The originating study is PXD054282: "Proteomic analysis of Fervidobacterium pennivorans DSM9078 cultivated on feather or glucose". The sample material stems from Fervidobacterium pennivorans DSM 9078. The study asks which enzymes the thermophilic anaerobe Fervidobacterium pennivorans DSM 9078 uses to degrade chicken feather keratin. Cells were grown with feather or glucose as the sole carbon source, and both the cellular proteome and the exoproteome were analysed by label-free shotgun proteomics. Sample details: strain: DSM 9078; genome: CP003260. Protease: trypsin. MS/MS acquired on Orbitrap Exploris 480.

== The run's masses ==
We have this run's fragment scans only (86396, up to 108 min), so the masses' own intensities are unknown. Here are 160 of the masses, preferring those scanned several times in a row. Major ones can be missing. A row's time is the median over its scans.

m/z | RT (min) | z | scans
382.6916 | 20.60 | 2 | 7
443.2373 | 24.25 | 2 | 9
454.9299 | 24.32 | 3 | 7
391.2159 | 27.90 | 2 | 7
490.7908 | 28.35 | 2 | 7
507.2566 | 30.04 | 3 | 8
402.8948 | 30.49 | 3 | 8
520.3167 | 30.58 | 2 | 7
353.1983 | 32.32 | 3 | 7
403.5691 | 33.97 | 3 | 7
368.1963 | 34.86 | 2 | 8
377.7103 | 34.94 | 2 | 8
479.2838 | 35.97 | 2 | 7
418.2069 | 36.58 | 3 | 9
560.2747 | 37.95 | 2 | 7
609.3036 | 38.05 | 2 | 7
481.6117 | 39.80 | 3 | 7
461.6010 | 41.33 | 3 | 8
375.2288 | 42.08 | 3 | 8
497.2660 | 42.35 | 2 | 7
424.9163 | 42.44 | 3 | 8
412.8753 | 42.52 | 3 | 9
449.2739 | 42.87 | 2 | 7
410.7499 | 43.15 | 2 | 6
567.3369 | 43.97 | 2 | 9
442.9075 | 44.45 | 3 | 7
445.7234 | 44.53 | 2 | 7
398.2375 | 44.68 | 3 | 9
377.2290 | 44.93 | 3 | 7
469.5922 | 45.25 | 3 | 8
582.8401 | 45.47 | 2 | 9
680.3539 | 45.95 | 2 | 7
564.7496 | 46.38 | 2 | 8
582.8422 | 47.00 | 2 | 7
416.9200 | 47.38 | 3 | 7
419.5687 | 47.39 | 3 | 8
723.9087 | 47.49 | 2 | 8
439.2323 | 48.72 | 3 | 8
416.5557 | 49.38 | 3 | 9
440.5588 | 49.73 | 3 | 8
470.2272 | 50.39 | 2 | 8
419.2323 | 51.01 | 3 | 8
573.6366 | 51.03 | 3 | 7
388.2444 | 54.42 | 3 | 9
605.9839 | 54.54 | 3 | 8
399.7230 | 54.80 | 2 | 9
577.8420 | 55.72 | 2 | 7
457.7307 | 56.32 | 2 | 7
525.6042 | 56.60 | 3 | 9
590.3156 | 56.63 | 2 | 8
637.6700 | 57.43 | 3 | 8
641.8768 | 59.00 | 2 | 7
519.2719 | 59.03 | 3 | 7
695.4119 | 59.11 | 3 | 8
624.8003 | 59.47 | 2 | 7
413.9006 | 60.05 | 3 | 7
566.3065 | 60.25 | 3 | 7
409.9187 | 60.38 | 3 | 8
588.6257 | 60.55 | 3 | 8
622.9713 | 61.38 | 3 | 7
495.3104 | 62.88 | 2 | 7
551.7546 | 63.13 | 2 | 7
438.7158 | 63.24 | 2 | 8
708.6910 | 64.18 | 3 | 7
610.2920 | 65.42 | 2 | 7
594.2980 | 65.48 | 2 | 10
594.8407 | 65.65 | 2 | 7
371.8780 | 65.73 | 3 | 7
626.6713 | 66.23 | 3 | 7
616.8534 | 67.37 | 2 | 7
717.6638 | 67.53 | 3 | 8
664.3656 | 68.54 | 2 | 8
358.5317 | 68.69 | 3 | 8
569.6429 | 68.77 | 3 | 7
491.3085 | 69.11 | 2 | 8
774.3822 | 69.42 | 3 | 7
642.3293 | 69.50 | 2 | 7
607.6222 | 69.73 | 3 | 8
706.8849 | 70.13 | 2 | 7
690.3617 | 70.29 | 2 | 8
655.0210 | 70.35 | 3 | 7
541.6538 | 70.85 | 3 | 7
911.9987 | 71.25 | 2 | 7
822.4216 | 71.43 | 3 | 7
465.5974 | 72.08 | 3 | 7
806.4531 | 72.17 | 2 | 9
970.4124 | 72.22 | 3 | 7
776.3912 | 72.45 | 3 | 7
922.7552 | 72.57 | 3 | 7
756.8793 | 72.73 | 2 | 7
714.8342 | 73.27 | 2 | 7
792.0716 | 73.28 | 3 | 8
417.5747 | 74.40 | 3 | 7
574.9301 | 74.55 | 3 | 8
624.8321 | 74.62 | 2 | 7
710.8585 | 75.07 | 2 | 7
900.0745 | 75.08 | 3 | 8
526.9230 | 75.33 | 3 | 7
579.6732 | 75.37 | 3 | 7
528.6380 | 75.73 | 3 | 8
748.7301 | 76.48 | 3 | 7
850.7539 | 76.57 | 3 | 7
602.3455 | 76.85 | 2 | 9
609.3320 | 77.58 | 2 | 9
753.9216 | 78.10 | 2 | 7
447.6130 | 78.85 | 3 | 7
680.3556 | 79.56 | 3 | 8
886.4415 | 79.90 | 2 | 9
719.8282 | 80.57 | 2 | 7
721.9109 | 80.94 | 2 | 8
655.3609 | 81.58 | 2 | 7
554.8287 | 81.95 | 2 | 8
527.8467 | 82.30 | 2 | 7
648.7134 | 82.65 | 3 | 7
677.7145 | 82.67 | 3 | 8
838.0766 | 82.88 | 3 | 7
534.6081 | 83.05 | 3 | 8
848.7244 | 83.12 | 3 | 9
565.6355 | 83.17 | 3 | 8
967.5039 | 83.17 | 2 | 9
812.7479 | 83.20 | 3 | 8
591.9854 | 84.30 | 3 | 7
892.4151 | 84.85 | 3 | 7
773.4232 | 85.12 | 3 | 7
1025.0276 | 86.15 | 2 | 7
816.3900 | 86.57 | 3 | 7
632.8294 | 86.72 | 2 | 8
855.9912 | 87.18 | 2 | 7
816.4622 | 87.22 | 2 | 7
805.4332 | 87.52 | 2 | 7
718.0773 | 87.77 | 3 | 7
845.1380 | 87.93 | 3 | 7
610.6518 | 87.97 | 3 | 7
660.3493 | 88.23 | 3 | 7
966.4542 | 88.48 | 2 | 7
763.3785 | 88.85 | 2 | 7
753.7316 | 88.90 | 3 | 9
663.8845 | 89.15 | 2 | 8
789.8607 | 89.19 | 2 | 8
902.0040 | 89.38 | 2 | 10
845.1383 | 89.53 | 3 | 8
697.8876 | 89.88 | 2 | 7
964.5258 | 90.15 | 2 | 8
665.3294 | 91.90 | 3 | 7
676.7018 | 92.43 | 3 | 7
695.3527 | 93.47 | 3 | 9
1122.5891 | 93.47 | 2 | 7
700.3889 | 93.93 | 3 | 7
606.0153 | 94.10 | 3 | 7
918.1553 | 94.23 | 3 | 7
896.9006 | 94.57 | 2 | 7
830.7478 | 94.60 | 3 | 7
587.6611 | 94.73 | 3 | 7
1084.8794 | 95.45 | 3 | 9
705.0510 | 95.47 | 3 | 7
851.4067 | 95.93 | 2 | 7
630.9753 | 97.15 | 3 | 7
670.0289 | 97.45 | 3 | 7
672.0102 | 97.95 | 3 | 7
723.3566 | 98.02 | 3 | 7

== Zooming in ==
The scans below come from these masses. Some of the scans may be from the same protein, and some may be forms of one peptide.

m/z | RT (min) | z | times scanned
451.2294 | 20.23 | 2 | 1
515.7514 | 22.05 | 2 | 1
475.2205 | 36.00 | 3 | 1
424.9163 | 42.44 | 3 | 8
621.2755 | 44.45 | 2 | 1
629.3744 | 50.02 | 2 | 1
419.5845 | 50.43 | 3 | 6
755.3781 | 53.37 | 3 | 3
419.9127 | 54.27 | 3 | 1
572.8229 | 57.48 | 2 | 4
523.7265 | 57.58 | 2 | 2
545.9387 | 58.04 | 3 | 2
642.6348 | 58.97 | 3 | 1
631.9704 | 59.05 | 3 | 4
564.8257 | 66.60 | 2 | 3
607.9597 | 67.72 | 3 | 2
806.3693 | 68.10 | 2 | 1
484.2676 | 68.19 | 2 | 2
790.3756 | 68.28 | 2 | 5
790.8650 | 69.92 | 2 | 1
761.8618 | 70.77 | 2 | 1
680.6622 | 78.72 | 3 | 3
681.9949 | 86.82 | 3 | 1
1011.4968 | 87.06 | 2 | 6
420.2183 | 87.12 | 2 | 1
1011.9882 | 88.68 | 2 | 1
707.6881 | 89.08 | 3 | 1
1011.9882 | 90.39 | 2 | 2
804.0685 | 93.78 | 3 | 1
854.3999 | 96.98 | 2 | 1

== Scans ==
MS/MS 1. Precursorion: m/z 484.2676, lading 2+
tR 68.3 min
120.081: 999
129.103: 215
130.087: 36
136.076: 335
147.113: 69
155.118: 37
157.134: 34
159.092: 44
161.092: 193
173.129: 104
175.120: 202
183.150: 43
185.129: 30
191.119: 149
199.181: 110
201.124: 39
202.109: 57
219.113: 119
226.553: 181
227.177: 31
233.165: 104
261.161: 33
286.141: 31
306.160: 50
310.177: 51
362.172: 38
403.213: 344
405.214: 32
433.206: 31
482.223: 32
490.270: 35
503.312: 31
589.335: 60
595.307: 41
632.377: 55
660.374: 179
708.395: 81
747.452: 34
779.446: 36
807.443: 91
Explained peaks:
161.092 → y2
490.270 → b4
589.335 → b5
660.374 → b6
807.443 → b7
632.377 → a6
779.446 → a7
286.141 → internal DVA
362.172 → internal VFD
120.081 → imm F
Sequences that fit:
1) KVFDVAFAA	95%
Source protein: Hydrogenase, Fe-only (Ferpe_0862, H9UBT3)

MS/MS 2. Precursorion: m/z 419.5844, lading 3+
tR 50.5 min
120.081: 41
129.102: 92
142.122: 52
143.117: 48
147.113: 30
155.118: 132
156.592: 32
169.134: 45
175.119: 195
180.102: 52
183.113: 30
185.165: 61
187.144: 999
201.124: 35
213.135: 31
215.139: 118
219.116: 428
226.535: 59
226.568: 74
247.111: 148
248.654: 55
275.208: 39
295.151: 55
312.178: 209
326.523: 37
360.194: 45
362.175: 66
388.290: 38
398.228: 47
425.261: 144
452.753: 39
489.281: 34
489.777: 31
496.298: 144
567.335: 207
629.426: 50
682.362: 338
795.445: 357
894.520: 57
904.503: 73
Explained peaks:
147.113 → y1
275.208 → y2
388.290 → y3
629.426 → y6
129.102 → y1-H2O
Sequences that fit:
1) SPQMALGAIIKK	90%
Source protein: Hydrogenase, Fe-only (Ferpe_0862, H9UBT3)
Likely co-fragmented peptide: TIM(+15.99)VLDAAIHR, charge 3, m/z 419.23; its peaks: y1 175.119, b2 215.139, y2 312.178, b3 362.175, y3 425.261, y4 496.298, y5 567.335, y6 682.362, y7 795.445, y8 894.520

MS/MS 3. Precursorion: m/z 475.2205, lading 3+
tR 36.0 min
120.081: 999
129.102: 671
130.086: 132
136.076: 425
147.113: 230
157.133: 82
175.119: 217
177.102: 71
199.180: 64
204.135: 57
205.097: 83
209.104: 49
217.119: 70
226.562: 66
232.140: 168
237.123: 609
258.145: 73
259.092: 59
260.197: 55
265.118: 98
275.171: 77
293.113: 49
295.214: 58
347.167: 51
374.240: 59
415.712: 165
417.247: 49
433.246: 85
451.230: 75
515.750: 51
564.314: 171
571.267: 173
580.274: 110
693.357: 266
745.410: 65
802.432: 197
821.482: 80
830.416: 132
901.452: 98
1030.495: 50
Explained peaks:
175.119 → y1
417.247 → y3
564.314 → y4
693.357 → y5
830.416 → y6
415.712 → y6²⁺
901.452 → y7
451.230 → y7²⁺
1030.495 → y8
515.750 → y8²⁺
580.274 → y9²⁺
265.118 → b2
571.267 → y9-H2O²⁺
237.123 → a2
209.104 → internal AH
259.092 → internal EE
293.113 → internal YE
120.081 → imm F
136.076 → imm Y
Sequences that fit:
1) TYEEAHEFIER	99%
Source protein: Hydrogenase, Fe-only (Ferpe_0862, H9UBT3)

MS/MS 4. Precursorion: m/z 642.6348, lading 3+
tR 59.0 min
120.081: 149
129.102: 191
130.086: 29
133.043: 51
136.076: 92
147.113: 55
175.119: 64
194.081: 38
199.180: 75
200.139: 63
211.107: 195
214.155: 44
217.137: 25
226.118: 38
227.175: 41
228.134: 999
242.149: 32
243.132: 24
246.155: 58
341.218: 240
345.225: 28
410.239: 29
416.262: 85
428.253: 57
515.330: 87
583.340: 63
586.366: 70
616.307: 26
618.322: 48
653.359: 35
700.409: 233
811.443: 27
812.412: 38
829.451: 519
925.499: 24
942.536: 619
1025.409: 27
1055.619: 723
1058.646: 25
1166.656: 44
Explained peaks:
147.113 → y1
618.322 → y5
1025.409 → y8
428.253 → b4
653.359 → b6
129.102 → y1-H2O
130.086 → y1-NH3
410.239 → b4-H2O
120.081 → imm F
133.043 → imm C(cam)
Sequences that fit:
1) GEKLPQFTSC(+57.02)C(+57.02)PGW(+31.99)VK	35%
Source protein: Hydrogenase, Fe-only (Ferpe_0862, H9UBT3), if the peptide is right

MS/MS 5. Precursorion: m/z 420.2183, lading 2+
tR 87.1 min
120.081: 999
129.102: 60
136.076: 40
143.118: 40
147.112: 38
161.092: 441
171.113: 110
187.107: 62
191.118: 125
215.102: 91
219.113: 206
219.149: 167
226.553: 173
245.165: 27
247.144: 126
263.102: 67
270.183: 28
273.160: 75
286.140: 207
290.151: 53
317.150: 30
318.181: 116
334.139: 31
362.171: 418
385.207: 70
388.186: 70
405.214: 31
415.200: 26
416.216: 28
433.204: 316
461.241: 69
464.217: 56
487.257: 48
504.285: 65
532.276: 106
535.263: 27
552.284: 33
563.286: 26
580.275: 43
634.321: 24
Relative to scan 1, this peptide measures about 128.10 Da lighter. The peaks in common include scan 1's y2. Shifted by that mass: scan 1's b4 to 362.171 (b3 here), b5 to 461.241 (b4 here), b6 to 532.276 (b5 here).
Explained peaks:
161.092 → y2
247.144 → b2
362.171 → b3
461.241 → b4
532.276 → b5
290.151 → y3-H2O
219.149 → a2
143.118 → internal VA-CO
171.113 → internal VA
187.107 → internal DV-CO
191.118 → internal AF-CO
215.102 → internal DV
219.113 → internal AF
263.102 → internal FD
286.140 → internal DVA
318.181 → internal VAF
120.081 → imm F
Sequences that fit:
1) VFDVAFAA	95%
Source protein: Hydrogenase, Fe-only (Ferpe_0862, H9UBT3)

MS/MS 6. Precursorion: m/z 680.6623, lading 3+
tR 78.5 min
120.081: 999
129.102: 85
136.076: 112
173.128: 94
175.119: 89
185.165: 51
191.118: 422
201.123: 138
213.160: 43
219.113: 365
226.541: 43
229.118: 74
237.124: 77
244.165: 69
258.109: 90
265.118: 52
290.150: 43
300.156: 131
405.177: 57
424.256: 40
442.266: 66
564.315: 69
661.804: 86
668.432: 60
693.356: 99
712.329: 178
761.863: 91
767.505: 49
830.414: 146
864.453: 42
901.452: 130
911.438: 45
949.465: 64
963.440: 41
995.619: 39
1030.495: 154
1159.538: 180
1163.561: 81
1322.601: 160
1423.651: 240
Relative to scan 3, this peptide measures about 616.33 Da heavier. Recurring here: scan 3's y1, y4, y5, y6, y7 and y8.
Explained peaks:
175.119 → y1
564.315 → y4
693.356 → y5
830.414 → y6
901.452 → y7
1030.495 → y8
1159.538 → y9
1322.601 → y10
661.804 → y10²⁺
1423.651 → y11
712.329 → y11²⁺
761.863 → y12²⁺
911.438 → y15²⁺
219.113 → b2
290.150 → b3
405.177 → b4
191.118 → a2
173.128 → internal VT-CO
185.165 → internal LV-CO
201.123 → internal VT
213.160 → internal LV
229.118 → internal DL
237.124 → internal TY-CO
258.109 → internal AAD
265.118 → internal TY
300.156 → internal ADL
120.081 → imm F
136.076 → imm Y
Sequences that fit:
1) FAADLVTYEEAHEFIER	99%
Source protein: Hydrogenase, Fe-only (Ferpe_0862, H9UBT3)

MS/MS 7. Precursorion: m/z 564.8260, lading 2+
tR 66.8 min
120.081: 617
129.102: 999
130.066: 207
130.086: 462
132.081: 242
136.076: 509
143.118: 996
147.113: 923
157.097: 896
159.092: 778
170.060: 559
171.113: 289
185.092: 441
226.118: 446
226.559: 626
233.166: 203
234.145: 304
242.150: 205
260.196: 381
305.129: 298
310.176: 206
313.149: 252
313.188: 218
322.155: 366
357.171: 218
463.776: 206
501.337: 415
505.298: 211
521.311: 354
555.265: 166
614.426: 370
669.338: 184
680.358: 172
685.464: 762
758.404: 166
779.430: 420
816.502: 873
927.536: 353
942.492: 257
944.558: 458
Compared with scan 2, the neutral mass is about 128.09 Da lighter. Recurring here: scan 2's y1. Shifted by that mass: scan 2's y3 to 260.196 (y2 here), y6 to 501.337 (y5 here).
Explained peaks:
147.113 → y1
260.196 → y2
501.337 → y5
614.426 → y6
685.464 → y7
816.502 → y8
944.558 → y9
521.311 → y10²⁺
185.092 → b2
313.149 → b3
129.102 → y1-H2O
130.086 → y1-NH3
927.536 → y9-NH3
157.097 → a2
143.118 → internal LG-CO
171.113 → internal LG
226.118 → internal PQ
242.150 → internal ALG
313.188 → internal ALGA
Sequences that fit:
1) SPQMALGAIIK	99%
Source protein: Hydrogenase, Fe-only (Ferpe_0862, H9UBT3)

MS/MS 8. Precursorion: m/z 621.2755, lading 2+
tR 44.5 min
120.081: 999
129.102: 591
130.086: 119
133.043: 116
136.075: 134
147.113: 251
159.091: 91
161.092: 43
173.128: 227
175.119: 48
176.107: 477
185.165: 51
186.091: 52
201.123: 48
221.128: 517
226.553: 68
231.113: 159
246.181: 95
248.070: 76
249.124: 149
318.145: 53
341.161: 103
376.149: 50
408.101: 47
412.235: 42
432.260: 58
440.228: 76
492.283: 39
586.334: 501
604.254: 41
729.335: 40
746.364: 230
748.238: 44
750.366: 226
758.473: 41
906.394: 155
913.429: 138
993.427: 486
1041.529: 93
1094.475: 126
Explained peaks:
147.113 → y1
246.181 → y2
432.260 → y3
586.334 → y5
746.364 → y6
906.394 → y7
993.427 → y8
1094.475 → y9
249.124 → b2
129.102 → y1-H2O
130.086 → y1-NH3
729.335 → y6-NH3
231.113 → b2-H2O
318.145 → b3-H2O
221.128 → a2
248.070 → internal SC(+57.02)
341.161 → internal PGW
408.101 → internal SC(+57.02)C(+57.02)
440.228 → internal PGWV
120.081 → imm F
133.043 → imm C(cam)
159.091 → imm W
Sequences that fit:
1) FTSC(+57.02)C(+57.02)PGWVK	99%
Source protein: Hydrogenase, Fe-only (Ferpe_0862, H9UBT3)

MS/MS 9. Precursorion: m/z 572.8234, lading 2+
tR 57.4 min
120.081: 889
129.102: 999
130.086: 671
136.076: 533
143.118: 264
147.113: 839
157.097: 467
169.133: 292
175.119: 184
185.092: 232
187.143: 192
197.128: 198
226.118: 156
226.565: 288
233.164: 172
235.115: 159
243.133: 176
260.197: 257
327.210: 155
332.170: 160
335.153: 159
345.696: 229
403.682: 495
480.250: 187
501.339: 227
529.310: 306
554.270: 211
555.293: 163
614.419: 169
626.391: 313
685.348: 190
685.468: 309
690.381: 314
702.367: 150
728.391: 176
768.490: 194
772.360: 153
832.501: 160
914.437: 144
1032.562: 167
Relative to scan 7, this peptide measures about 15.99 Da heavier. Shared peaks include that scan's b2, y1, y2, y5, y6 and y7. Shifted by that mass, divided by the ion's charge: scan 7's y8 to 832.501, y10²⁺ to 529.310.
Explained peaks:
147.113 → y1
260.197 → y2
501.339 → y5
614.419 → y6
685.468 → y7
832.501 → y8
529.310 → y10²⁺
185.092 → b2
772.360 → b8
129.102 → y1-H2O
130.086 → y1-NH3
157.097 → a2
Sequences that fit:
1) SPQM(+15.99)ALGAIIK	99%
Source protein: Hydrogenase, Fe-only (Ferpe_0862, H9UBT3)

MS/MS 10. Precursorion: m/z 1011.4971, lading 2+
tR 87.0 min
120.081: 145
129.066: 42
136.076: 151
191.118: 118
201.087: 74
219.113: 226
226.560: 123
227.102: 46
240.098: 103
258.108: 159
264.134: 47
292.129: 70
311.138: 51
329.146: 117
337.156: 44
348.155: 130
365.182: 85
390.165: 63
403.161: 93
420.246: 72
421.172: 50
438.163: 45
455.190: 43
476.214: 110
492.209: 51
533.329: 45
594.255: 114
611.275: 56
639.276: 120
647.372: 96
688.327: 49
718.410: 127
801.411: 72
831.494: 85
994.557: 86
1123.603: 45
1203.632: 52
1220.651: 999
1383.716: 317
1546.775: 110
Explained peaks:
420.246 → y4
533.329 → y5
647.372 → y6
718.410 → y7
831.494 → y8
994.557 → y9
1123.603 → y10
1220.651 → y11
1383.716 → y12
1546.775 → y13
219.113 → b2
348.155 → b3
476.214 → b4
639.276 → b5
1203.632 → y11-NH3
191.118 → a2
201.087 → internal AE
227.102 → internal PE
240.098 → internal EQ-H2O
258.108 → internal EQ
264.134 → internal QY-CO
292.129 → internal QY
329.146 → internal AEQ
390.165 → internal YPE
403.161 → internal EQY-H2O
421.172 → internal EQY
455.190 → internal QYY
492.209 → internal AEQY
688.327 → internal PEYLAN
120.081 → imm F
136.076 → imm Y
Sequences that fit:
1) FAEQYYPEYLANLSSVK	99%
Source protein: Hydrogenase, Fe-only (Ferpe_0862, H9UBT3)

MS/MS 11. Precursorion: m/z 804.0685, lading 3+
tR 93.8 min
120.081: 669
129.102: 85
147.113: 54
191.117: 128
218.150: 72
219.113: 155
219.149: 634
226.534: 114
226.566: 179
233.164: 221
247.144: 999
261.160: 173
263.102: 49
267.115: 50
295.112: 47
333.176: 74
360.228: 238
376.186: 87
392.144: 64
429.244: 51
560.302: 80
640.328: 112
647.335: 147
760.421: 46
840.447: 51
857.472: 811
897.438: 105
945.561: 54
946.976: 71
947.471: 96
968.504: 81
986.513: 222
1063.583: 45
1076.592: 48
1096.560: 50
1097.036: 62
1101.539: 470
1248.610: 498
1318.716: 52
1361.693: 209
Relative to scan 6, the neutral mass is about 370.22 Da heavier. The peaks in common include scan 6's b2. Shifted by that mass, divided by the ion's charge: that scan's y5 to 1063.583 (y8 here), y11²⁺ to 897.438 (y14²⁺ here), y12²⁺ to 946.976 (y15²⁺ here), y15²⁺ to 1096.560 (y18²⁺ here).
Explained peaks:
147.113 → y1
1063.583 → y8
897.438 → y14²⁺
946.976 → y15²⁺
1096.560 → y18²⁺
219.113 → b2
129.102 → y1-H2O
191.117 → a2
120.081 → imm F
947.471 → y15²⁺ 13C
Sequences that fit:
1) FAADLVTYEEAHEFIERLEK	85%
Source protein: Hydrogenase, Fe-only (Ferpe_0862, H9UBT3)

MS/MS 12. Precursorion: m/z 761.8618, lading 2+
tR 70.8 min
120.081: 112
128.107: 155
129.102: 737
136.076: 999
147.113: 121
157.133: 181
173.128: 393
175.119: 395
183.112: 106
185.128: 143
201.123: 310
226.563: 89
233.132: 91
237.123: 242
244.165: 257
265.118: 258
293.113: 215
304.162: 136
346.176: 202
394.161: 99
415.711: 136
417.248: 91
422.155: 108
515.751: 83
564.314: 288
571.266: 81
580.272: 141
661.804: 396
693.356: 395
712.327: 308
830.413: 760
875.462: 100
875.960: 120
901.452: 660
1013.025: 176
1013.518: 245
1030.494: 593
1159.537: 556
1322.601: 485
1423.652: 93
Compared with scan 3, this peptide measures about 99.07 Da heavier. The peaks in common include scan 3's y4, y5, y6, y6²⁺, y7, y8, y8²⁺ and y9²⁺.
Explained peaks:
175.119 → y1
304.162 → y2
417.248 → y3
564.314 → y4
693.356 → y5
830.413 → y6
415.711 → y6²⁺
901.452 → y7
1030.494 → y8
515.751 → y8²⁺
1159.537 → y9
580.272 → y9²⁺
1322.601 → y10
661.804 → y10²⁺
1423.652 → y11
712.327 → y11²⁺
201.123 → b2
571.266 → y9-H2O²⁺
183.112 → b2-H2O
346.176 → b3-H2O
173.128 → a2
237.123 → internal TY-CO
265.118 → internal TY
293.113 → internal YE
394.161 → internal TYE
422.155 → internal YEE
120.081 → imm F
136.076 → imm Y
Sequences that fit:
1) VTYEEAHEFIER	99%
Source protein: Hydrogenase, Fe-only (Ferpe_0862, H9UBT3)

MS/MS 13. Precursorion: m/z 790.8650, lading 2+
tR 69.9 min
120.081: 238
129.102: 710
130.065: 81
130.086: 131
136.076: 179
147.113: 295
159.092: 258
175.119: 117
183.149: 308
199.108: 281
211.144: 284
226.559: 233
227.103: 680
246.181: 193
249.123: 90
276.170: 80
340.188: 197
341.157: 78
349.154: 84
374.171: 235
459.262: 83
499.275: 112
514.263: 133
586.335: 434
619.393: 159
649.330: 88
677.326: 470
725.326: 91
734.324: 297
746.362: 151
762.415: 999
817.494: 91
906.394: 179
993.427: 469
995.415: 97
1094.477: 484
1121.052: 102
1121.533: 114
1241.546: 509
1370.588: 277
Compared with scan 8, the neutral mass is about 339.18 Da heavier. Recurring here: scan 8's y1, y2, y5, y6, y7, y8 and y9.
Explained peaks:
147.113 → y1
246.181 → y2
586.335 → y5
746.362 → y6
906.394 → y7
993.427 → y8
1094.477 → y9
1241.546 → y10
1370.588 → y11
734.324 → y12²⁺
211.144 → b2
340.188 → b3
129.102 → y1-H2O
130.086 → y1-NH3
183.149 → a2
199.108 → internal PQ(+0.98)-CO
227.103 → internal PQ(+0.98)
249.123 → internal FT
374.171 → internal PQ(+0.98)F
120.081 → imm F
159.092 → imm W
Sequences that fit:
1) LPQ(+0.98)FTSC(+57.02)C(+57.02)PGWVK	99%
Source protein: Hydrogenase, Fe-only (Ferpe_0862, H9UBT3)

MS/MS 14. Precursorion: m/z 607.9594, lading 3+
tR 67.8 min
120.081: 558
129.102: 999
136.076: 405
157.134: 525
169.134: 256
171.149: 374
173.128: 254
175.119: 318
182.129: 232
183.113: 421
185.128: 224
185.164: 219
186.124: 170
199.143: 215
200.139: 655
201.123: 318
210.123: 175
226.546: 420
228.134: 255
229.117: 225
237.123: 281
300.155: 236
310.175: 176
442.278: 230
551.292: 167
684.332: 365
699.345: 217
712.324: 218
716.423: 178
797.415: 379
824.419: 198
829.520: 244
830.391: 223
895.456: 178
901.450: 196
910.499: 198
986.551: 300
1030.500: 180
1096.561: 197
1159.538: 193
Relative to scan 6, the neutral mass is about 218.11 Da lighter. Recurring here: that scan's y1, y7, y8, y9 and y11²⁺.
Explained peaks:
175.119 → y1
901.450 → y7
1030.500 → y8
1159.538 → y9
712.324 → y11²⁺
300.155 → b3
120.081 → imm F
136.076 → imm Y
Sequences that fit:
1) ADLVTYEEAHEFIER	90%
Source protein: Hydrogenase, Fe-only (Ferpe_0862, H9UBT3)

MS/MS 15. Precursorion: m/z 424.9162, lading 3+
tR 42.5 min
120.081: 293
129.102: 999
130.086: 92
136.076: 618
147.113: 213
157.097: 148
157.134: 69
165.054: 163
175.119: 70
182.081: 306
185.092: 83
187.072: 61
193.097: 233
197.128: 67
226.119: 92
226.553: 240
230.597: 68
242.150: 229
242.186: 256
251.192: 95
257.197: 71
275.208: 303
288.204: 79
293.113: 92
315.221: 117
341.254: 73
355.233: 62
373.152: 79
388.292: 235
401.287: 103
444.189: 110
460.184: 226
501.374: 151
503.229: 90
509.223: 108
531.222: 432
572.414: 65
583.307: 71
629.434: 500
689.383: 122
Against scan 2, the neutral mass is about 16.00 Da heavier. The peaks in common include that scan's y1, y2, y3 and y6.
Explained peaks:
147.113 → y1
275.208 → y2
388.292 → y3
501.374 → y4
251.192 → y4²⁺
572.414 → y5
629.434 → y6
315.221 → y6²⁺
185.092 → b2
460.184 → b4
531.222 → b5
129.102 → y1-H2O
130.086 → y1-NH3
257.197 → y2-H2O
157.097 → a2
503.229 → a5
242.150 → internal ALG
355.233 → internal LGAI
373.152 → internal PQM(+15.99)
444.189 → internal PQM(+15.99)A
Sequences that fit:
1) SPQM(+15.99)ALGAIIKK	99%
Source protein: Hydrogenase, Fe-only (Ferpe_0862, H9UBT3)

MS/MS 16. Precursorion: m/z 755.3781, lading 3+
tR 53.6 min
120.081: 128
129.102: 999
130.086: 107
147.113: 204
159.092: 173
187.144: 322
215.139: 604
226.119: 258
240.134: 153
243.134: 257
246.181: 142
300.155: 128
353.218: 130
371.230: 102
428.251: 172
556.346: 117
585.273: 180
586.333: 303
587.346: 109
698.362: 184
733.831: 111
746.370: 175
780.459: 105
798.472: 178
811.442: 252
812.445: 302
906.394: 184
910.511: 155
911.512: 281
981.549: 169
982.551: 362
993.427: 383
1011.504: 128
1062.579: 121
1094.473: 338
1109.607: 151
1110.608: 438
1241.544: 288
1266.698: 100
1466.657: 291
Relative to scan 8, this peptide measures about 1022.58 Da heavier. Shared peaks include scan 8's y1, y2, y5, y6, y7, y8 and y9.
Explained peaks:
147.113 → y1
246.181 → y2
586.333 → y5
746.370 → y6
906.394 → y7
993.427 → y8
1094.473 → y9
1241.544 → y10
1466.657 → y12
733.831 → y12²⁺
1011.504 → y17²⁺
243.134 → b2
371.230 → b3
428.251 → b4
798.472 → b7
129.102 → y1-H2O
130.086 → y1-NH3
353.218 → b3-H2O
780.459 → b7-H2O
215.139 → a2
226.119 → internal PQ
120.081 → imm F
159.092 → imm W
Sequences that fit:
1) LEKGEKLPQFTSC(+57.02)C(+57.02)PGWVK	99%
Source protein: Hydrogenase, Fe-only (Ferpe_0862, H9UBT3)

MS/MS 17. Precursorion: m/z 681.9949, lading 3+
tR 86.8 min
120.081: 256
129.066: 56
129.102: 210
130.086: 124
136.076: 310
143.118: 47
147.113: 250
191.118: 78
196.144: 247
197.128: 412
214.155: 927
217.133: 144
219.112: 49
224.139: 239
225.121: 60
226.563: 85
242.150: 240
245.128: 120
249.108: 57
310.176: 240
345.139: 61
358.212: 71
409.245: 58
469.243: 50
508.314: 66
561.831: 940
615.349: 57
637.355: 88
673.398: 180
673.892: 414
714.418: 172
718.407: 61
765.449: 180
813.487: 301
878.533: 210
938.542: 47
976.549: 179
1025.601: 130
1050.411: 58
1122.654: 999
Explained peaks:
147.113 → y1
718.407 → y7
219.112 → b2
1050.411 → b8
129.102 → y1-H2O
130.086 → y1-NH3
813.487 → y8-H2O
976.549 → y9-H2O
191.118 → a2
120.081 → imm F
136.076 → imm Y
Sequences that fit:
1) FAEQYYPEYLANLSSVK with a sodium ion in place of a proton (+21.982 Da); the site is not settled	40%
Source protein: Hydrogenase, Fe-only (Ferpe_0862, H9UBT3), if the peptide is right

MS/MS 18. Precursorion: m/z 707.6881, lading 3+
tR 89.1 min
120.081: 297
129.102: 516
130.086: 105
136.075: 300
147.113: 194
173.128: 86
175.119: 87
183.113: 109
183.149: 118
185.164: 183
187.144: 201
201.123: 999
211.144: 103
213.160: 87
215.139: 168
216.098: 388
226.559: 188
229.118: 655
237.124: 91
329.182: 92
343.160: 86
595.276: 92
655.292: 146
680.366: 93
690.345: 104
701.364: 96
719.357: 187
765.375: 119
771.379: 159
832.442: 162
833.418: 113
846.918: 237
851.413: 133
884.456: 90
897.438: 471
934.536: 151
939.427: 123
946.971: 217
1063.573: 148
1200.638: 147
Compared with scan 11, this peptide measures about 289.14 Da lighter. The peaks in common include scan 11's y1, y8, y14²⁺ and y15²⁺.
Explained peaks:
147.113 → y1
934.536 → y7
1063.573 → y8
1200.638 → y9
765.375 → y12²⁺
846.918 → y13²⁺
897.438 → y14²⁺
946.971 → y15²⁺
229.118 → b2
129.102 → y1-H2O
130.086 → y1-NH3
329.182 → y5-NH3²⁺
201.123 → a2
185.164 → internal LV-CO
213.160 → internal LV
120.081 → imm F
136.075 → imm Y
Sequences that fit:
1) DLVTYEEAHEFIERLEK	99%
Source protein: Hydrogenase, Fe-only (Ferpe_0862, H9UBT3)

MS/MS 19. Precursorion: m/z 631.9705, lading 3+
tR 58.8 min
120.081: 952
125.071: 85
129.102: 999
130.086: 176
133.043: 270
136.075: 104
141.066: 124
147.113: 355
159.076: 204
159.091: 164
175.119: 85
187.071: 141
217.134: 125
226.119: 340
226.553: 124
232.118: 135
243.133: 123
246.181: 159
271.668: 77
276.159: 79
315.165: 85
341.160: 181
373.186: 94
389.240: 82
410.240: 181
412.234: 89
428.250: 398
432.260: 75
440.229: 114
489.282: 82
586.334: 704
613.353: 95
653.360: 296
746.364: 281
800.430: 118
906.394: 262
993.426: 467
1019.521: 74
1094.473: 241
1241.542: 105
Against scan 16, the neutral mass is about 370.22 Da lighter. The peaks in common include scan 16's y1, y2, y5, y6, y7, y8, y9 and y10. Shifted by that mass: that scan's b7 to 428.250 (b4 here).
Explained peaks:
147.113 → y1
246.181 → y2
432.260 → y3
489.282 → y4
586.334 → y5
746.364 → y6
906.394 → y7
993.426 → y8
1094.473 → y9
1241.542 → y10
187.071 → b2
315.165 → b3
428.250 → b4
653.360 → b6
800.430 → b7
129.102 → y1-H2O
130.086 → y1-NH3
410.240 → b4-H2O
159.076 → a2
226.119 → internal PQ
341.160 → internal PGW
373.186 → internal PQF
440.229 → internal PGWV
120.081 → imm F
133.043 → imm C(cam)
159.091 → imm W
Sequences that fit:
1) GEKLPQFTSC(+57.02)C(+57.02)PGWVK	99%
Source protein: Hydrogenase, Fe-only (Ferpe_0862, H9UBT3)

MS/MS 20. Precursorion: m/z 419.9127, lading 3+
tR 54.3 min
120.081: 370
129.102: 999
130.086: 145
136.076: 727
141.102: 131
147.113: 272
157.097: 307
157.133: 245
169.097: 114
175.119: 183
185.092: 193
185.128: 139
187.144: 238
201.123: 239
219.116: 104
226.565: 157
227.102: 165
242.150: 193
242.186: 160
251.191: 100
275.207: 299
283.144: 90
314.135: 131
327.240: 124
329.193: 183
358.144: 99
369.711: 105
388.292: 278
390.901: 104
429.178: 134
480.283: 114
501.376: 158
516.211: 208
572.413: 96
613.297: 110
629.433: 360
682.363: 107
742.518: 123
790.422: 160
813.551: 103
Relative to scan 2, the neutral mass is about 0.98 Da heavier. Shared peaks include that scan's y1, y2, y3 and y6.
Explained peaks:
147.113 → y1
275.207 → y2
388.292 → y3
501.376 → y4
251.191 → y4²⁺
572.413 → y5
629.433 → y6
742.518 → y7
813.551 → y8
390.901 → y11³⁺
185.092 → b2
314.135 → b3
516.211 → b5
129.102 → y1-H2O
130.086 → y1-NH3
157.097 → a2
242.150 → internal ALG
358.144 → internal PQ(+0.98)M
429.178 → internal PQ(+0.98)MA
Sequences that fit:
1) SPQ(+0.98)MALGAIIKK	98%
Source protein: Hydrogenase, Fe-only (Ferpe_0862, H9UBT3)

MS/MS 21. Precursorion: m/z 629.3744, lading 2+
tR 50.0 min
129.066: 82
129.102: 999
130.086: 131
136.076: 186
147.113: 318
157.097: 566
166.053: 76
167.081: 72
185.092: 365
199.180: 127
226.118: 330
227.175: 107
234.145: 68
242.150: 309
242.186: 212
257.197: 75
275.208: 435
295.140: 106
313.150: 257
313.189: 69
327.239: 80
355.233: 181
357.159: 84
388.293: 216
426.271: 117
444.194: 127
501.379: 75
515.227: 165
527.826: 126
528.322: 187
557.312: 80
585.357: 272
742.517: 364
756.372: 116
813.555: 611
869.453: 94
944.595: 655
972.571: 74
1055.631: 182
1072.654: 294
Explained peaks:
147.113 → y1
275.208 → y2
388.293 → y3
501.379 → y4
742.517 → y7
813.555 → y8
944.595 → y9
1072.654 → y10
585.357 → y11²⁺
185.092 → b2
313.150 → b3
444.194 → b4
515.227 → b5
756.372 → b8
869.453 → b9
129.102 → y1-H2O
130.086 → y1-NH3
257.197 → y2-H2O
1055.631 → y10-NH3
528.322 → y10-NH3²⁺
167.081 → b2-H2O
295.140 → b3-H2O
157.097 → a2
129.066 → internal GA
199.180 → internal II-CO
226.118 → internal PQ
227.175 → internal II
242.150 → internal ALG
242.186 → internal IK
313.189 → internal ALGA
355.233 → internal LGAI
357.159 → internal PQM
Sequences that fit:
1) SPQMALGAIIKK as its M+1 isotope	99%
Source protein: Hydrogenase, Fe-only (Ferpe_0862, H9UBT3)

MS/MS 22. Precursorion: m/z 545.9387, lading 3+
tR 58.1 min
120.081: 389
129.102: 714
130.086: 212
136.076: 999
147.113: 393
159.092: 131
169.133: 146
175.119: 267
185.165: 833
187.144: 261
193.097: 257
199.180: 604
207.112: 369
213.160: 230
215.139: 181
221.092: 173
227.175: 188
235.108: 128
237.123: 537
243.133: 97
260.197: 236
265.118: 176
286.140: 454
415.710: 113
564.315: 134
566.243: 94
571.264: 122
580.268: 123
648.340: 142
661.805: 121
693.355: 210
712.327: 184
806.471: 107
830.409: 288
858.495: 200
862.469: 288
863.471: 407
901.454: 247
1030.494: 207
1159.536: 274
Relative to scan 12, this peptide measures about 113.09 Da heavier. Shared peaks include scan 12's y6, y6²⁺, y7, y8, y9, y9²⁺, y10²⁺ and y11²⁺.
Explained peaks:
175.119 → y1
564.315 → y4
693.355 → y5
830.409 → y6
415.710 → y6²⁺
901.454 → y7
1030.494 → y8
1159.536 → y9
580.268 → y9²⁺
661.805 → y10²⁺
712.327 → y11²⁺
213.160 → b2
571.264 → y9-H2O²⁺
185.165 → a2
215.139 → internal IE-CO
237.123 → internal TY-CO
243.133 → internal IE
265.118 → internal TY
120.081 → imm F
136.076 → imm Y
Sequences that fit:
1) LVTYEEAHEFIER	99%
Source protein: Hydrogenase, Fe-only (Ferpe_0862, H9UBT3)

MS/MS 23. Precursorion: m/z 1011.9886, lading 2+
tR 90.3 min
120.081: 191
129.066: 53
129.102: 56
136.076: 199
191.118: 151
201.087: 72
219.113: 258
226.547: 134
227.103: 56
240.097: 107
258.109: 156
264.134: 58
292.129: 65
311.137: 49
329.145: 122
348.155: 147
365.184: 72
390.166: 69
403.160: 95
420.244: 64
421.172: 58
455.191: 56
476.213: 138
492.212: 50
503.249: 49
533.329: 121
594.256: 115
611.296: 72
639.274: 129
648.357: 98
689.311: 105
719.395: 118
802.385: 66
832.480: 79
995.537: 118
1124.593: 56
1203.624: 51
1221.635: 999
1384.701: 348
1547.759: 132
Relative to scan 10, the neutral mass is about 0.98 Da heavier. The peaks in common include that scan's b2, b3, b4, b5, y4 and y5. Shifted by that mass: scan 10's y6 to 648.357, y7 to 719.395, y8 to 832.480, y9 to 995.537, y10 to 1124.593.
Explained peaks:
420.244 → y4
533.329 → y5
648.357 → y6
719.395 → y7
832.480 → y8
995.537 → y9
1124.593 → y10
1221.635 → y11
1384.701 → y12
1547.759 → y13
219.113 → b2
348.155 → b3
476.213 → b4
639.274 → b5
129.102 → y1-H2O
1203.624 → y11-H2O
191.118 → a2
201.087 → internal AE
227.103 → internal PE
240.097 → internal EQ-H2O
258.109 → internal EQ
264.134 → internal QY-CO
292.129 → internal QY
311.137 → internal AEQ-H2O
329.145 → internal AEQ
390.166 → internal YPE
403.160 → internal EQY-H2O
421.172 → internal EQY
455.191 → internal QYY
492.212 → internal AEQY
503.249 → internal PEYL
689.311 → internal PEYLAN(+0.98)
120.081 → imm F
136.076 → imm Y
Sequences that fit:
1) FAEQYYPEYLAN(+0.98)LSSVK	99%
Source protein: Hydrogenase, Fe-only (Ferpe_0862, H9UBT3)

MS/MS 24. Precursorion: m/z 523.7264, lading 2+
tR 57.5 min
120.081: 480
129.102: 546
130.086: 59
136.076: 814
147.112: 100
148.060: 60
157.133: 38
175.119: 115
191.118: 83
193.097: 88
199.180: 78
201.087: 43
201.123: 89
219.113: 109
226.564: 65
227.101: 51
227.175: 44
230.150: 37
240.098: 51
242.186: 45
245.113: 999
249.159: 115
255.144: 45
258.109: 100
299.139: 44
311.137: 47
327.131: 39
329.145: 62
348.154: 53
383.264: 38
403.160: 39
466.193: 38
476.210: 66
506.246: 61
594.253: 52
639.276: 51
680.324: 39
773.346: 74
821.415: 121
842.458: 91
Against scan 10, the neutral mass is about 975.54 Da lighter. The peaks in common include scan 10's b2, b3, b4 and b5. Moved by the same mass: that scan's y10 to 148.060 (y1 here), y11 to 245.113 (y2 here).
Explained peaks:
148.060 → y1
245.113 → y2
219.113 → b2
348.154 → b3
476.210 → b4
639.276 → b5
227.101 → y2-H2O
191.118 → a2
201.087 → internal AE
240.098 → internal EQ-H2O
258.109 → internal EQ
299.139 → internal YY-CO
311.137 → internal AEQ-H2O
327.131 → internal YY
329.145 → internal AEQ
120.081 → imm F
136.076 → imm Y
Sequences that fit:
1) FAEQYYPE	99%
Source protein: Hydrogenase, Fe-only (Ferpe_0862, H9UBT3)

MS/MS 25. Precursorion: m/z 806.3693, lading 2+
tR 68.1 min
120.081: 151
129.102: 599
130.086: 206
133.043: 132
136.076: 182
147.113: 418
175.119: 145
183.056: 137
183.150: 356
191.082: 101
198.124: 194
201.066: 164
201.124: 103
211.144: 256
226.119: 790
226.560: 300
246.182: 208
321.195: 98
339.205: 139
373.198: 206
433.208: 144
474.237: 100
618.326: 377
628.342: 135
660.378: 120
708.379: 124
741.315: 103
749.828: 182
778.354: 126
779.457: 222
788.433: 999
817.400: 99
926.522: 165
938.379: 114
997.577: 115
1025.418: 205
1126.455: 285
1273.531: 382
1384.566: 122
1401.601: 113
Against scan 13, this peptide measures about 31.01 Da heavier. The peaks in common include scan 13's b2, y1 and y2. Shifted by that mass, divided by the ion's charge: scan 13's y11 to 1401.601, y12²⁺ to 749.828.
Explained peaks:
147.113 → y1
246.182 → y2
618.326 → y5
778.354 → y6
938.379 → y7
1025.418 → y8
1126.455 → y9
1273.531 → y10
1401.601 → y11
749.828 → y12²⁺
211.144 → b2
339.205 → b3
129.102 → y1-H2O
130.086 → y1-NH3
1384.566 → y11-NH3
741.315 → y12-NH3²⁺
321.195 → b3-H2O
183.150 → a2
198.124 → internal PQ-CO
226.119 → internal PQ
474.237 → internal PQFT
120.081 → imm F
133.043 → imm C(cam)
Sequences that fit:
1) LPQFTSC(+57.02)C(+57.02)PGW(+31.99)VK	85%
Source protein: Hydrogenase, Fe-only (Ferpe_0862, H9UBT3)

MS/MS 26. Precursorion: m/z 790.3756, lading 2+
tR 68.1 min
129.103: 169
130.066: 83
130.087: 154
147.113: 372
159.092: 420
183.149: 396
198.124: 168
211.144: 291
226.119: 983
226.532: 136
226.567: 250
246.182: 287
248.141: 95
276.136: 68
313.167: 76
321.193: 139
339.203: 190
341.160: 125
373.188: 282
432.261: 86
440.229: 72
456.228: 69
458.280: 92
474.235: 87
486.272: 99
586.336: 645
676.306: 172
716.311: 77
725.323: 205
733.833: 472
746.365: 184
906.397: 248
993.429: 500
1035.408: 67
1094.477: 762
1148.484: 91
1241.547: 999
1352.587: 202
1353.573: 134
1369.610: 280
Relative to scan 13, the neutral mass is about 0.98 Da lighter. The peaks in common include scan 13's y1, y2, y5, y6, y7, y8, y9 and y10. Moved by the same mass, divided by the ion's charge: scan 13's b3 to 339.203, y11 to 1369.610, y12²⁺ to 733.833.
Explained peaks:
147.113 → y1
246.182 → y2
432.261 → y3
586.336 → y5
746.365 → y6
906.397 → y7
993.429 → y8
1094.477 → y9
1241.547 → y10
1369.610 → y11
733.833 → y12²⁺
211.144 → b2
339.203 → b3
486.272 → b4
1148.484 → b10
129.103 → y1-H2O
130.087 → y1-NH3
1352.587 → y11-NH3
676.306 → y11-H2O²⁺
725.323 → y12-NH3²⁺
321.193 → b3-H2O
183.149 → a2
458.280 → a4
198.124 → internal PQ-CO
226.119 → internal PQ
248.141 → internal QF-CO
276.136 → internal QF
341.160 → internal PGW
373.188 → internal PQF
440.229 → internal PGWV
474.235 → internal PQFT
159.092 → imm W
Sequences that fit:
1) LPQFTSC(+57.02)C(+57.02)PGWVK	99%
Source protein: Hydrogenase, Fe-only (Ferpe_0862, H9UBT3)

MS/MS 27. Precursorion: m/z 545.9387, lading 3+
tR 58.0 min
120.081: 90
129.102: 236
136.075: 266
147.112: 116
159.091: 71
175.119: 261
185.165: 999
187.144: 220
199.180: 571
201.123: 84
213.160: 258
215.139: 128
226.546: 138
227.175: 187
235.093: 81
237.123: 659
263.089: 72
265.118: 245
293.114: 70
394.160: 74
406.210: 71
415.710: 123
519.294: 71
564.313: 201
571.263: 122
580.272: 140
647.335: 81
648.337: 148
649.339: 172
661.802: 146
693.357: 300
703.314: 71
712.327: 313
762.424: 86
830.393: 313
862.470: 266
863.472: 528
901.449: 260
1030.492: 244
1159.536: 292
The same precursor as scan 22 and at about the same time. Shared peaks include that scan's y5, y6²⁺, y7, y8, y9, y9²⁺, y10²⁺ and y11²⁺.
Explained peaks:
175.119 → y1
564.313 → y4
693.357 → y5
415.710 → y6²⁺
901.449 → y7
1030.492 → y8
1159.536 → y9
580.272 → y9²⁺
661.802 → y10²⁺
712.327 → y11²⁺
213.160 → b2
571.263 → y9-H2O²⁺
185.165 → a2
201.123 → internal VT
237.123 → internal TY-CO
265.118 → internal TY
293.114 → internal YE
394.160 → internal TYE
120.081 → imm F
136.075 → imm Y
Sequences that fit:
1) LVTYEEAHEFIER	99%
Source protein: Hydrogenase, Fe-only (Ferpe_0862, H9UBT3)

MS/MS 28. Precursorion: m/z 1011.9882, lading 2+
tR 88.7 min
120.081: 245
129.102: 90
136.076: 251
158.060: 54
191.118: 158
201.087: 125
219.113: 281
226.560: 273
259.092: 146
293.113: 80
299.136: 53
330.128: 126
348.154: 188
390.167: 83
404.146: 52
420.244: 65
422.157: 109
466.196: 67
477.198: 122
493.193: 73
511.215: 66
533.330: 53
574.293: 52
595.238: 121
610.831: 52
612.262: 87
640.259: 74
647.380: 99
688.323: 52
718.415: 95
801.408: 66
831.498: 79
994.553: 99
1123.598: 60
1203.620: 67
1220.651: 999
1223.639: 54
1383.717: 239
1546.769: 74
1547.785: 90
Same precursor as scan 23, but 2 min earlier. A modification may sit on another residue here, which would move the fragments between the two sites. Recurring here: scan 23's b2, b3, y4 and y5.
Explained peaks:
420.244 → y4
533.330 → y5
647.380 → y6
718.415 → y7
831.498 → y8
994.553 → y9
1123.598 → y10
1220.651 → y11
610.831 → y11²⁺
1383.717 → y12
1546.769 → y13
219.113 → b2
348.154 → b3
477.198 → b4
640.259 → b5
129.102 → y1-H2O
1203.620 → y11-NH3
191.118 → a2
612.262 → a5
201.087 → internal AE
259.092 → internal EQ(+0.98)
293.113 → internal Q(+0.98)Y
330.128 → internal AEQ(+0.98)
390.167 → internal YPE
404.146 → internal EQ(+0.98)Y-H2O
422.157 → internal EQ(+0.98)Y
493.193 → internal AEQ(+0.98)Y
120.081 → imm F
136.076 → imm Y
1547.785 → y13 13C
Sequences that fit:
1) FAEQ(+0.98)YYPEYLANLSSVK	99%
Source protein: Hydrogenase, Fe-only (Ferpe_0862, H9UBT3)

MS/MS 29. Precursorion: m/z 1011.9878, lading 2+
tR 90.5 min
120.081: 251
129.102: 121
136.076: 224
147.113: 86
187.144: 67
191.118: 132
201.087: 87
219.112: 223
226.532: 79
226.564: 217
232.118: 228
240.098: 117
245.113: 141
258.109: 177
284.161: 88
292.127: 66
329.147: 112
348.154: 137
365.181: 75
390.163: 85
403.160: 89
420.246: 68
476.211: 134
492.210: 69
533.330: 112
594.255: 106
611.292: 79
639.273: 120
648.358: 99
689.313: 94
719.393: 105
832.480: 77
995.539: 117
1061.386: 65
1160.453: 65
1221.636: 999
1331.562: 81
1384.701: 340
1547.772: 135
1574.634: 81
Same precursor as scan 28, but 2 min later. A modification may sit on another residue here, which would move the fragments between the two sites. Recurring here: scan 28's b2, b3, y4 and y5.
Explained peaks:
147.113 → y1
420.246 → y4
533.330 → y5
648.358 → y6
719.393 → y7
832.480 → y8
995.539 → y9
1221.636 → y11
1384.701 → y12
1547.772 → y13
219.112 → b2
348.154 → b3
476.211 → b4
639.273 → b5
129.102 → y1-H2O
191.118 → a2
201.087 → internal AE
240.098 → internal EQ-H2O
258.109 → internal EQ
292.127 → internal QY
329.147 → internal AEQ
390.163 → internal YPE
492.210 → internal AEQY
689.313 → internal PEYLAN(+0.98)
120.081 → imm F
136.076 → imm Y
Sequences that fit:
1) FAEQYYPEYLAN(+0.98)LSSVK	99%
Source protein: Hydrogenase, Fe-only (Ferpe_0862, H9UBT3)

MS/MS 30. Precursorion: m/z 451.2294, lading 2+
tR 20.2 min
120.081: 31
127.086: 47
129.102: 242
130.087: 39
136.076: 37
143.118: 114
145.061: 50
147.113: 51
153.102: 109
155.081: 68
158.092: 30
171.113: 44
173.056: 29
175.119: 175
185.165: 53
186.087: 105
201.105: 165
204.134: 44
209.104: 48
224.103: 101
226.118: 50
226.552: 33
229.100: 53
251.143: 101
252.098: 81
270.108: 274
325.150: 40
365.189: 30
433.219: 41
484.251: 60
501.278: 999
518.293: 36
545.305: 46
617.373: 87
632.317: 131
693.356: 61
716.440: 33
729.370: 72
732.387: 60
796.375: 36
Explained peaks: -
Sequences that fit: unknown

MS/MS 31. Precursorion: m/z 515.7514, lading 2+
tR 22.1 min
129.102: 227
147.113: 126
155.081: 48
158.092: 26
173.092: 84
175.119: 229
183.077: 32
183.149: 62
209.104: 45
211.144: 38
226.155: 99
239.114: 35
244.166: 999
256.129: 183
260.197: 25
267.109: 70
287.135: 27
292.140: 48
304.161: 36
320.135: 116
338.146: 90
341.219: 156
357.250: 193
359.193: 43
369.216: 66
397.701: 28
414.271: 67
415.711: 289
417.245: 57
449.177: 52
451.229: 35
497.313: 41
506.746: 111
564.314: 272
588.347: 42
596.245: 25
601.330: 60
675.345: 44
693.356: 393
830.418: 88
Against scan 3, this peptide measures about 393.15 Da lighter. Shared peaks include scan 3's y1, y3, y4, y5, y6, y6²⁺ and y7²⁺.
Explained peaks:
175.119 → y1
304.161 → y2
417.245 → y3
564.314 → y4
693.356 → y5
830.418 → y6
415.711 → y6²⁺
451.229 → y7²⁺
338.146 → b3
158.092 → y1-NH3
287.135 → y2-NH3
675.345 → y5-H2O
183.077 → b2-H2O
320.135 → b3-H2O
449.177 → b4-H2O
596.245 → b5-H2O
173.092 → a2
506.746 → prec-H2O²⁺
209.104 → internal AH
239.114 → internal HE-CO
267.109 → internal HE
Sequences that fit:
1) EAHEFIER	99%
Source protein: Hydrogenase, Fe-only (Ferpe_0862, H9UBT3)

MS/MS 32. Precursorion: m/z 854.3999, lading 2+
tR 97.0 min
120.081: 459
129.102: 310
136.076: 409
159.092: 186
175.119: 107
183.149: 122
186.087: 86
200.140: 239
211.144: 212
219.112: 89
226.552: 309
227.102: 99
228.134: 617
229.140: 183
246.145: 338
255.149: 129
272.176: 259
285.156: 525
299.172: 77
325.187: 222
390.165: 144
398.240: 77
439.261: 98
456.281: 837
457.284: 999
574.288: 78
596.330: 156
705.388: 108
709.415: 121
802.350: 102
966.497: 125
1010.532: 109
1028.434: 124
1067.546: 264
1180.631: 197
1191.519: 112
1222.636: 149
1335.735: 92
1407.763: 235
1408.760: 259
Explained peaks:
219.112 → b2
802.350 → b6
1028.434 → b8
1191.519 → b9
120.081 → imm F
136.076 → imm Y
Sequences that fit:
1) FAEQYYPEYLANLS	50%
Source protein: Hydrogenase, Fe-only (Ferpe_0862, H9UBT3), if the peptide is right

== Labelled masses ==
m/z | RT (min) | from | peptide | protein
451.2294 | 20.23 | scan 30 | not assigned | -
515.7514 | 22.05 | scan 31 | EAHEFIER | Hydrogenase, Fe-only (H9UBT3)
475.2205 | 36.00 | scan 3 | TYEEAHEFIER | Hydrogenase, Fe-only (H9UBT3)
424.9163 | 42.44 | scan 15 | SPQM(+15.99)ALGAIIKK | Hydrogenase, Fe-only (H9UBT3)
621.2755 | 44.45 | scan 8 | FTSC(+57.02)C(+57.02)PGWVK | Hydrogenase, Fe-only (H9UBT3)
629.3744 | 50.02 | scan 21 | SPQMALGAIIKK as its M+1 isotope | Hydrogenase, Fe-only (H9UBT3)
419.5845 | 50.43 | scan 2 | SPQMALGAIIKK | Hydrogenase, Fe-only (H9UBT3)
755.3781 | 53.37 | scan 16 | LEKGEKLPQFTSC(+57.02)C(+57.02)PGWVK | Hydrogenase, Fe-only (H9UBT3)
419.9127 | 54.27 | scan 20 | SPQ(+0.98)MALGAIIKK | Hydrogenase, Fe-only (H9UBT3)
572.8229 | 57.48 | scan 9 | SPQM(+15.99)ALGAIIK | Hydrogenase, Fe-only (H9UBT3)
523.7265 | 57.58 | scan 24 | FAEQYYPE | Hydrogenase, Fe-only (H9UBT3)
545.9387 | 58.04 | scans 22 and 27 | LVTYEEAHEFIER | Hydrogenase, Fe-only (H9UBT3)
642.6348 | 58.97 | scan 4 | GEKLPQFTSC(+57.02)C(+57.02)PGW(+31.99)VK (only a guess) | Hydrogenase, Fe-only (H9UBT3), if the peptide is right
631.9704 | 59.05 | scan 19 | GEKLPQFTSC(+57.02)C(+57.02)PGWVK | Hydrogenase, Fe-only (H9UBT3)
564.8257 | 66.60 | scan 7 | SPQMALGAIIK | Hydrogenase, Fe-only (H9UBT3)
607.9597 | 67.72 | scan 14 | ADLVTYEEAHEFIER | Hydrogenase, Fe-only (H9UBT3)
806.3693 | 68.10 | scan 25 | LPQFTSC(+57.02)C(+57.02)PGW(+31.99)VK | Hydrogenase, Fe-only (H9UBT3)
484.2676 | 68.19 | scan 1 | KVFDVAFAA | Hydrogenase, Fe-only (H9UBT3)
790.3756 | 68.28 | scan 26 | LPQFTSC(+57.02)C(+57.02)PGWVK | Hydrogenase, Fe-only (H9UBT3)
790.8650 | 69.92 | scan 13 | LPQ(+0.98)FTSC(+57.02)C(+57.02)PGWVK | Hydrogenase, Fe-only (H9UBT3)
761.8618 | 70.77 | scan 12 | VTYEEAHEFIER | Hydrogenase, Fe-only (H9UBT3)
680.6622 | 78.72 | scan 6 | FAADLVTYEEAHEFIER | Hydrogenase, Fe-only (H9UBT3)
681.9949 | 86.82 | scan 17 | FAEQYYPEYLANLSSVK, carrying a sodium ion in place of a proton (+21.982 Da) at an undetermined site (only a guess) | Hydrogenase, Fe-only (H9UBT3), if the peptide is right
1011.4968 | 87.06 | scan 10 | FAEQYYPEYLANLSSVK | Hydrogenase, Fe-only (H9UBT3)
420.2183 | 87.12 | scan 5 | VFDVAFAA | Hydrogenase, Fe-only (H9UBT3)
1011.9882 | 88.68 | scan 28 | FAEQ(+0.98)YYPEYLANLSSVK | Hydrogenase, Fe-only (H9UBT3)
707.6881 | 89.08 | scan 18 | DLVTYEEAHEFIERLEK | Hydrogenase, Fe-only (H9UBT3)
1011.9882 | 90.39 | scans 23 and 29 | FAEQYYPEYLAN(+0.98)LSSVK | Hydrogenase, Fe-only (H9UBT3)
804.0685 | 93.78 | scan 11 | FAADLVTYEEAHEFIERLEK | Hydrogenase, Fe-only (H9UBT3)
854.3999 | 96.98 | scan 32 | FAEQYYPEYLANLS (only a guess) | Hydrogenase, Fe-only (H9UBT3), if the peptide is right

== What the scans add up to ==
- Scans 1, 2, 3, 5, 6, 7, 8, 9, 10, 11, 12, 13, 14, 15, 16, 18, 19, 20, 21, 22, 23, 24, 25, 26, 27, 28, 29 and 31: 18 peptides of Hydrogenase, Fe-only (Ferpe_0862, H9UBT3). These scans cover residues 260-330 of its 668 residues. Scans 4, 17 and 32 may belong here too.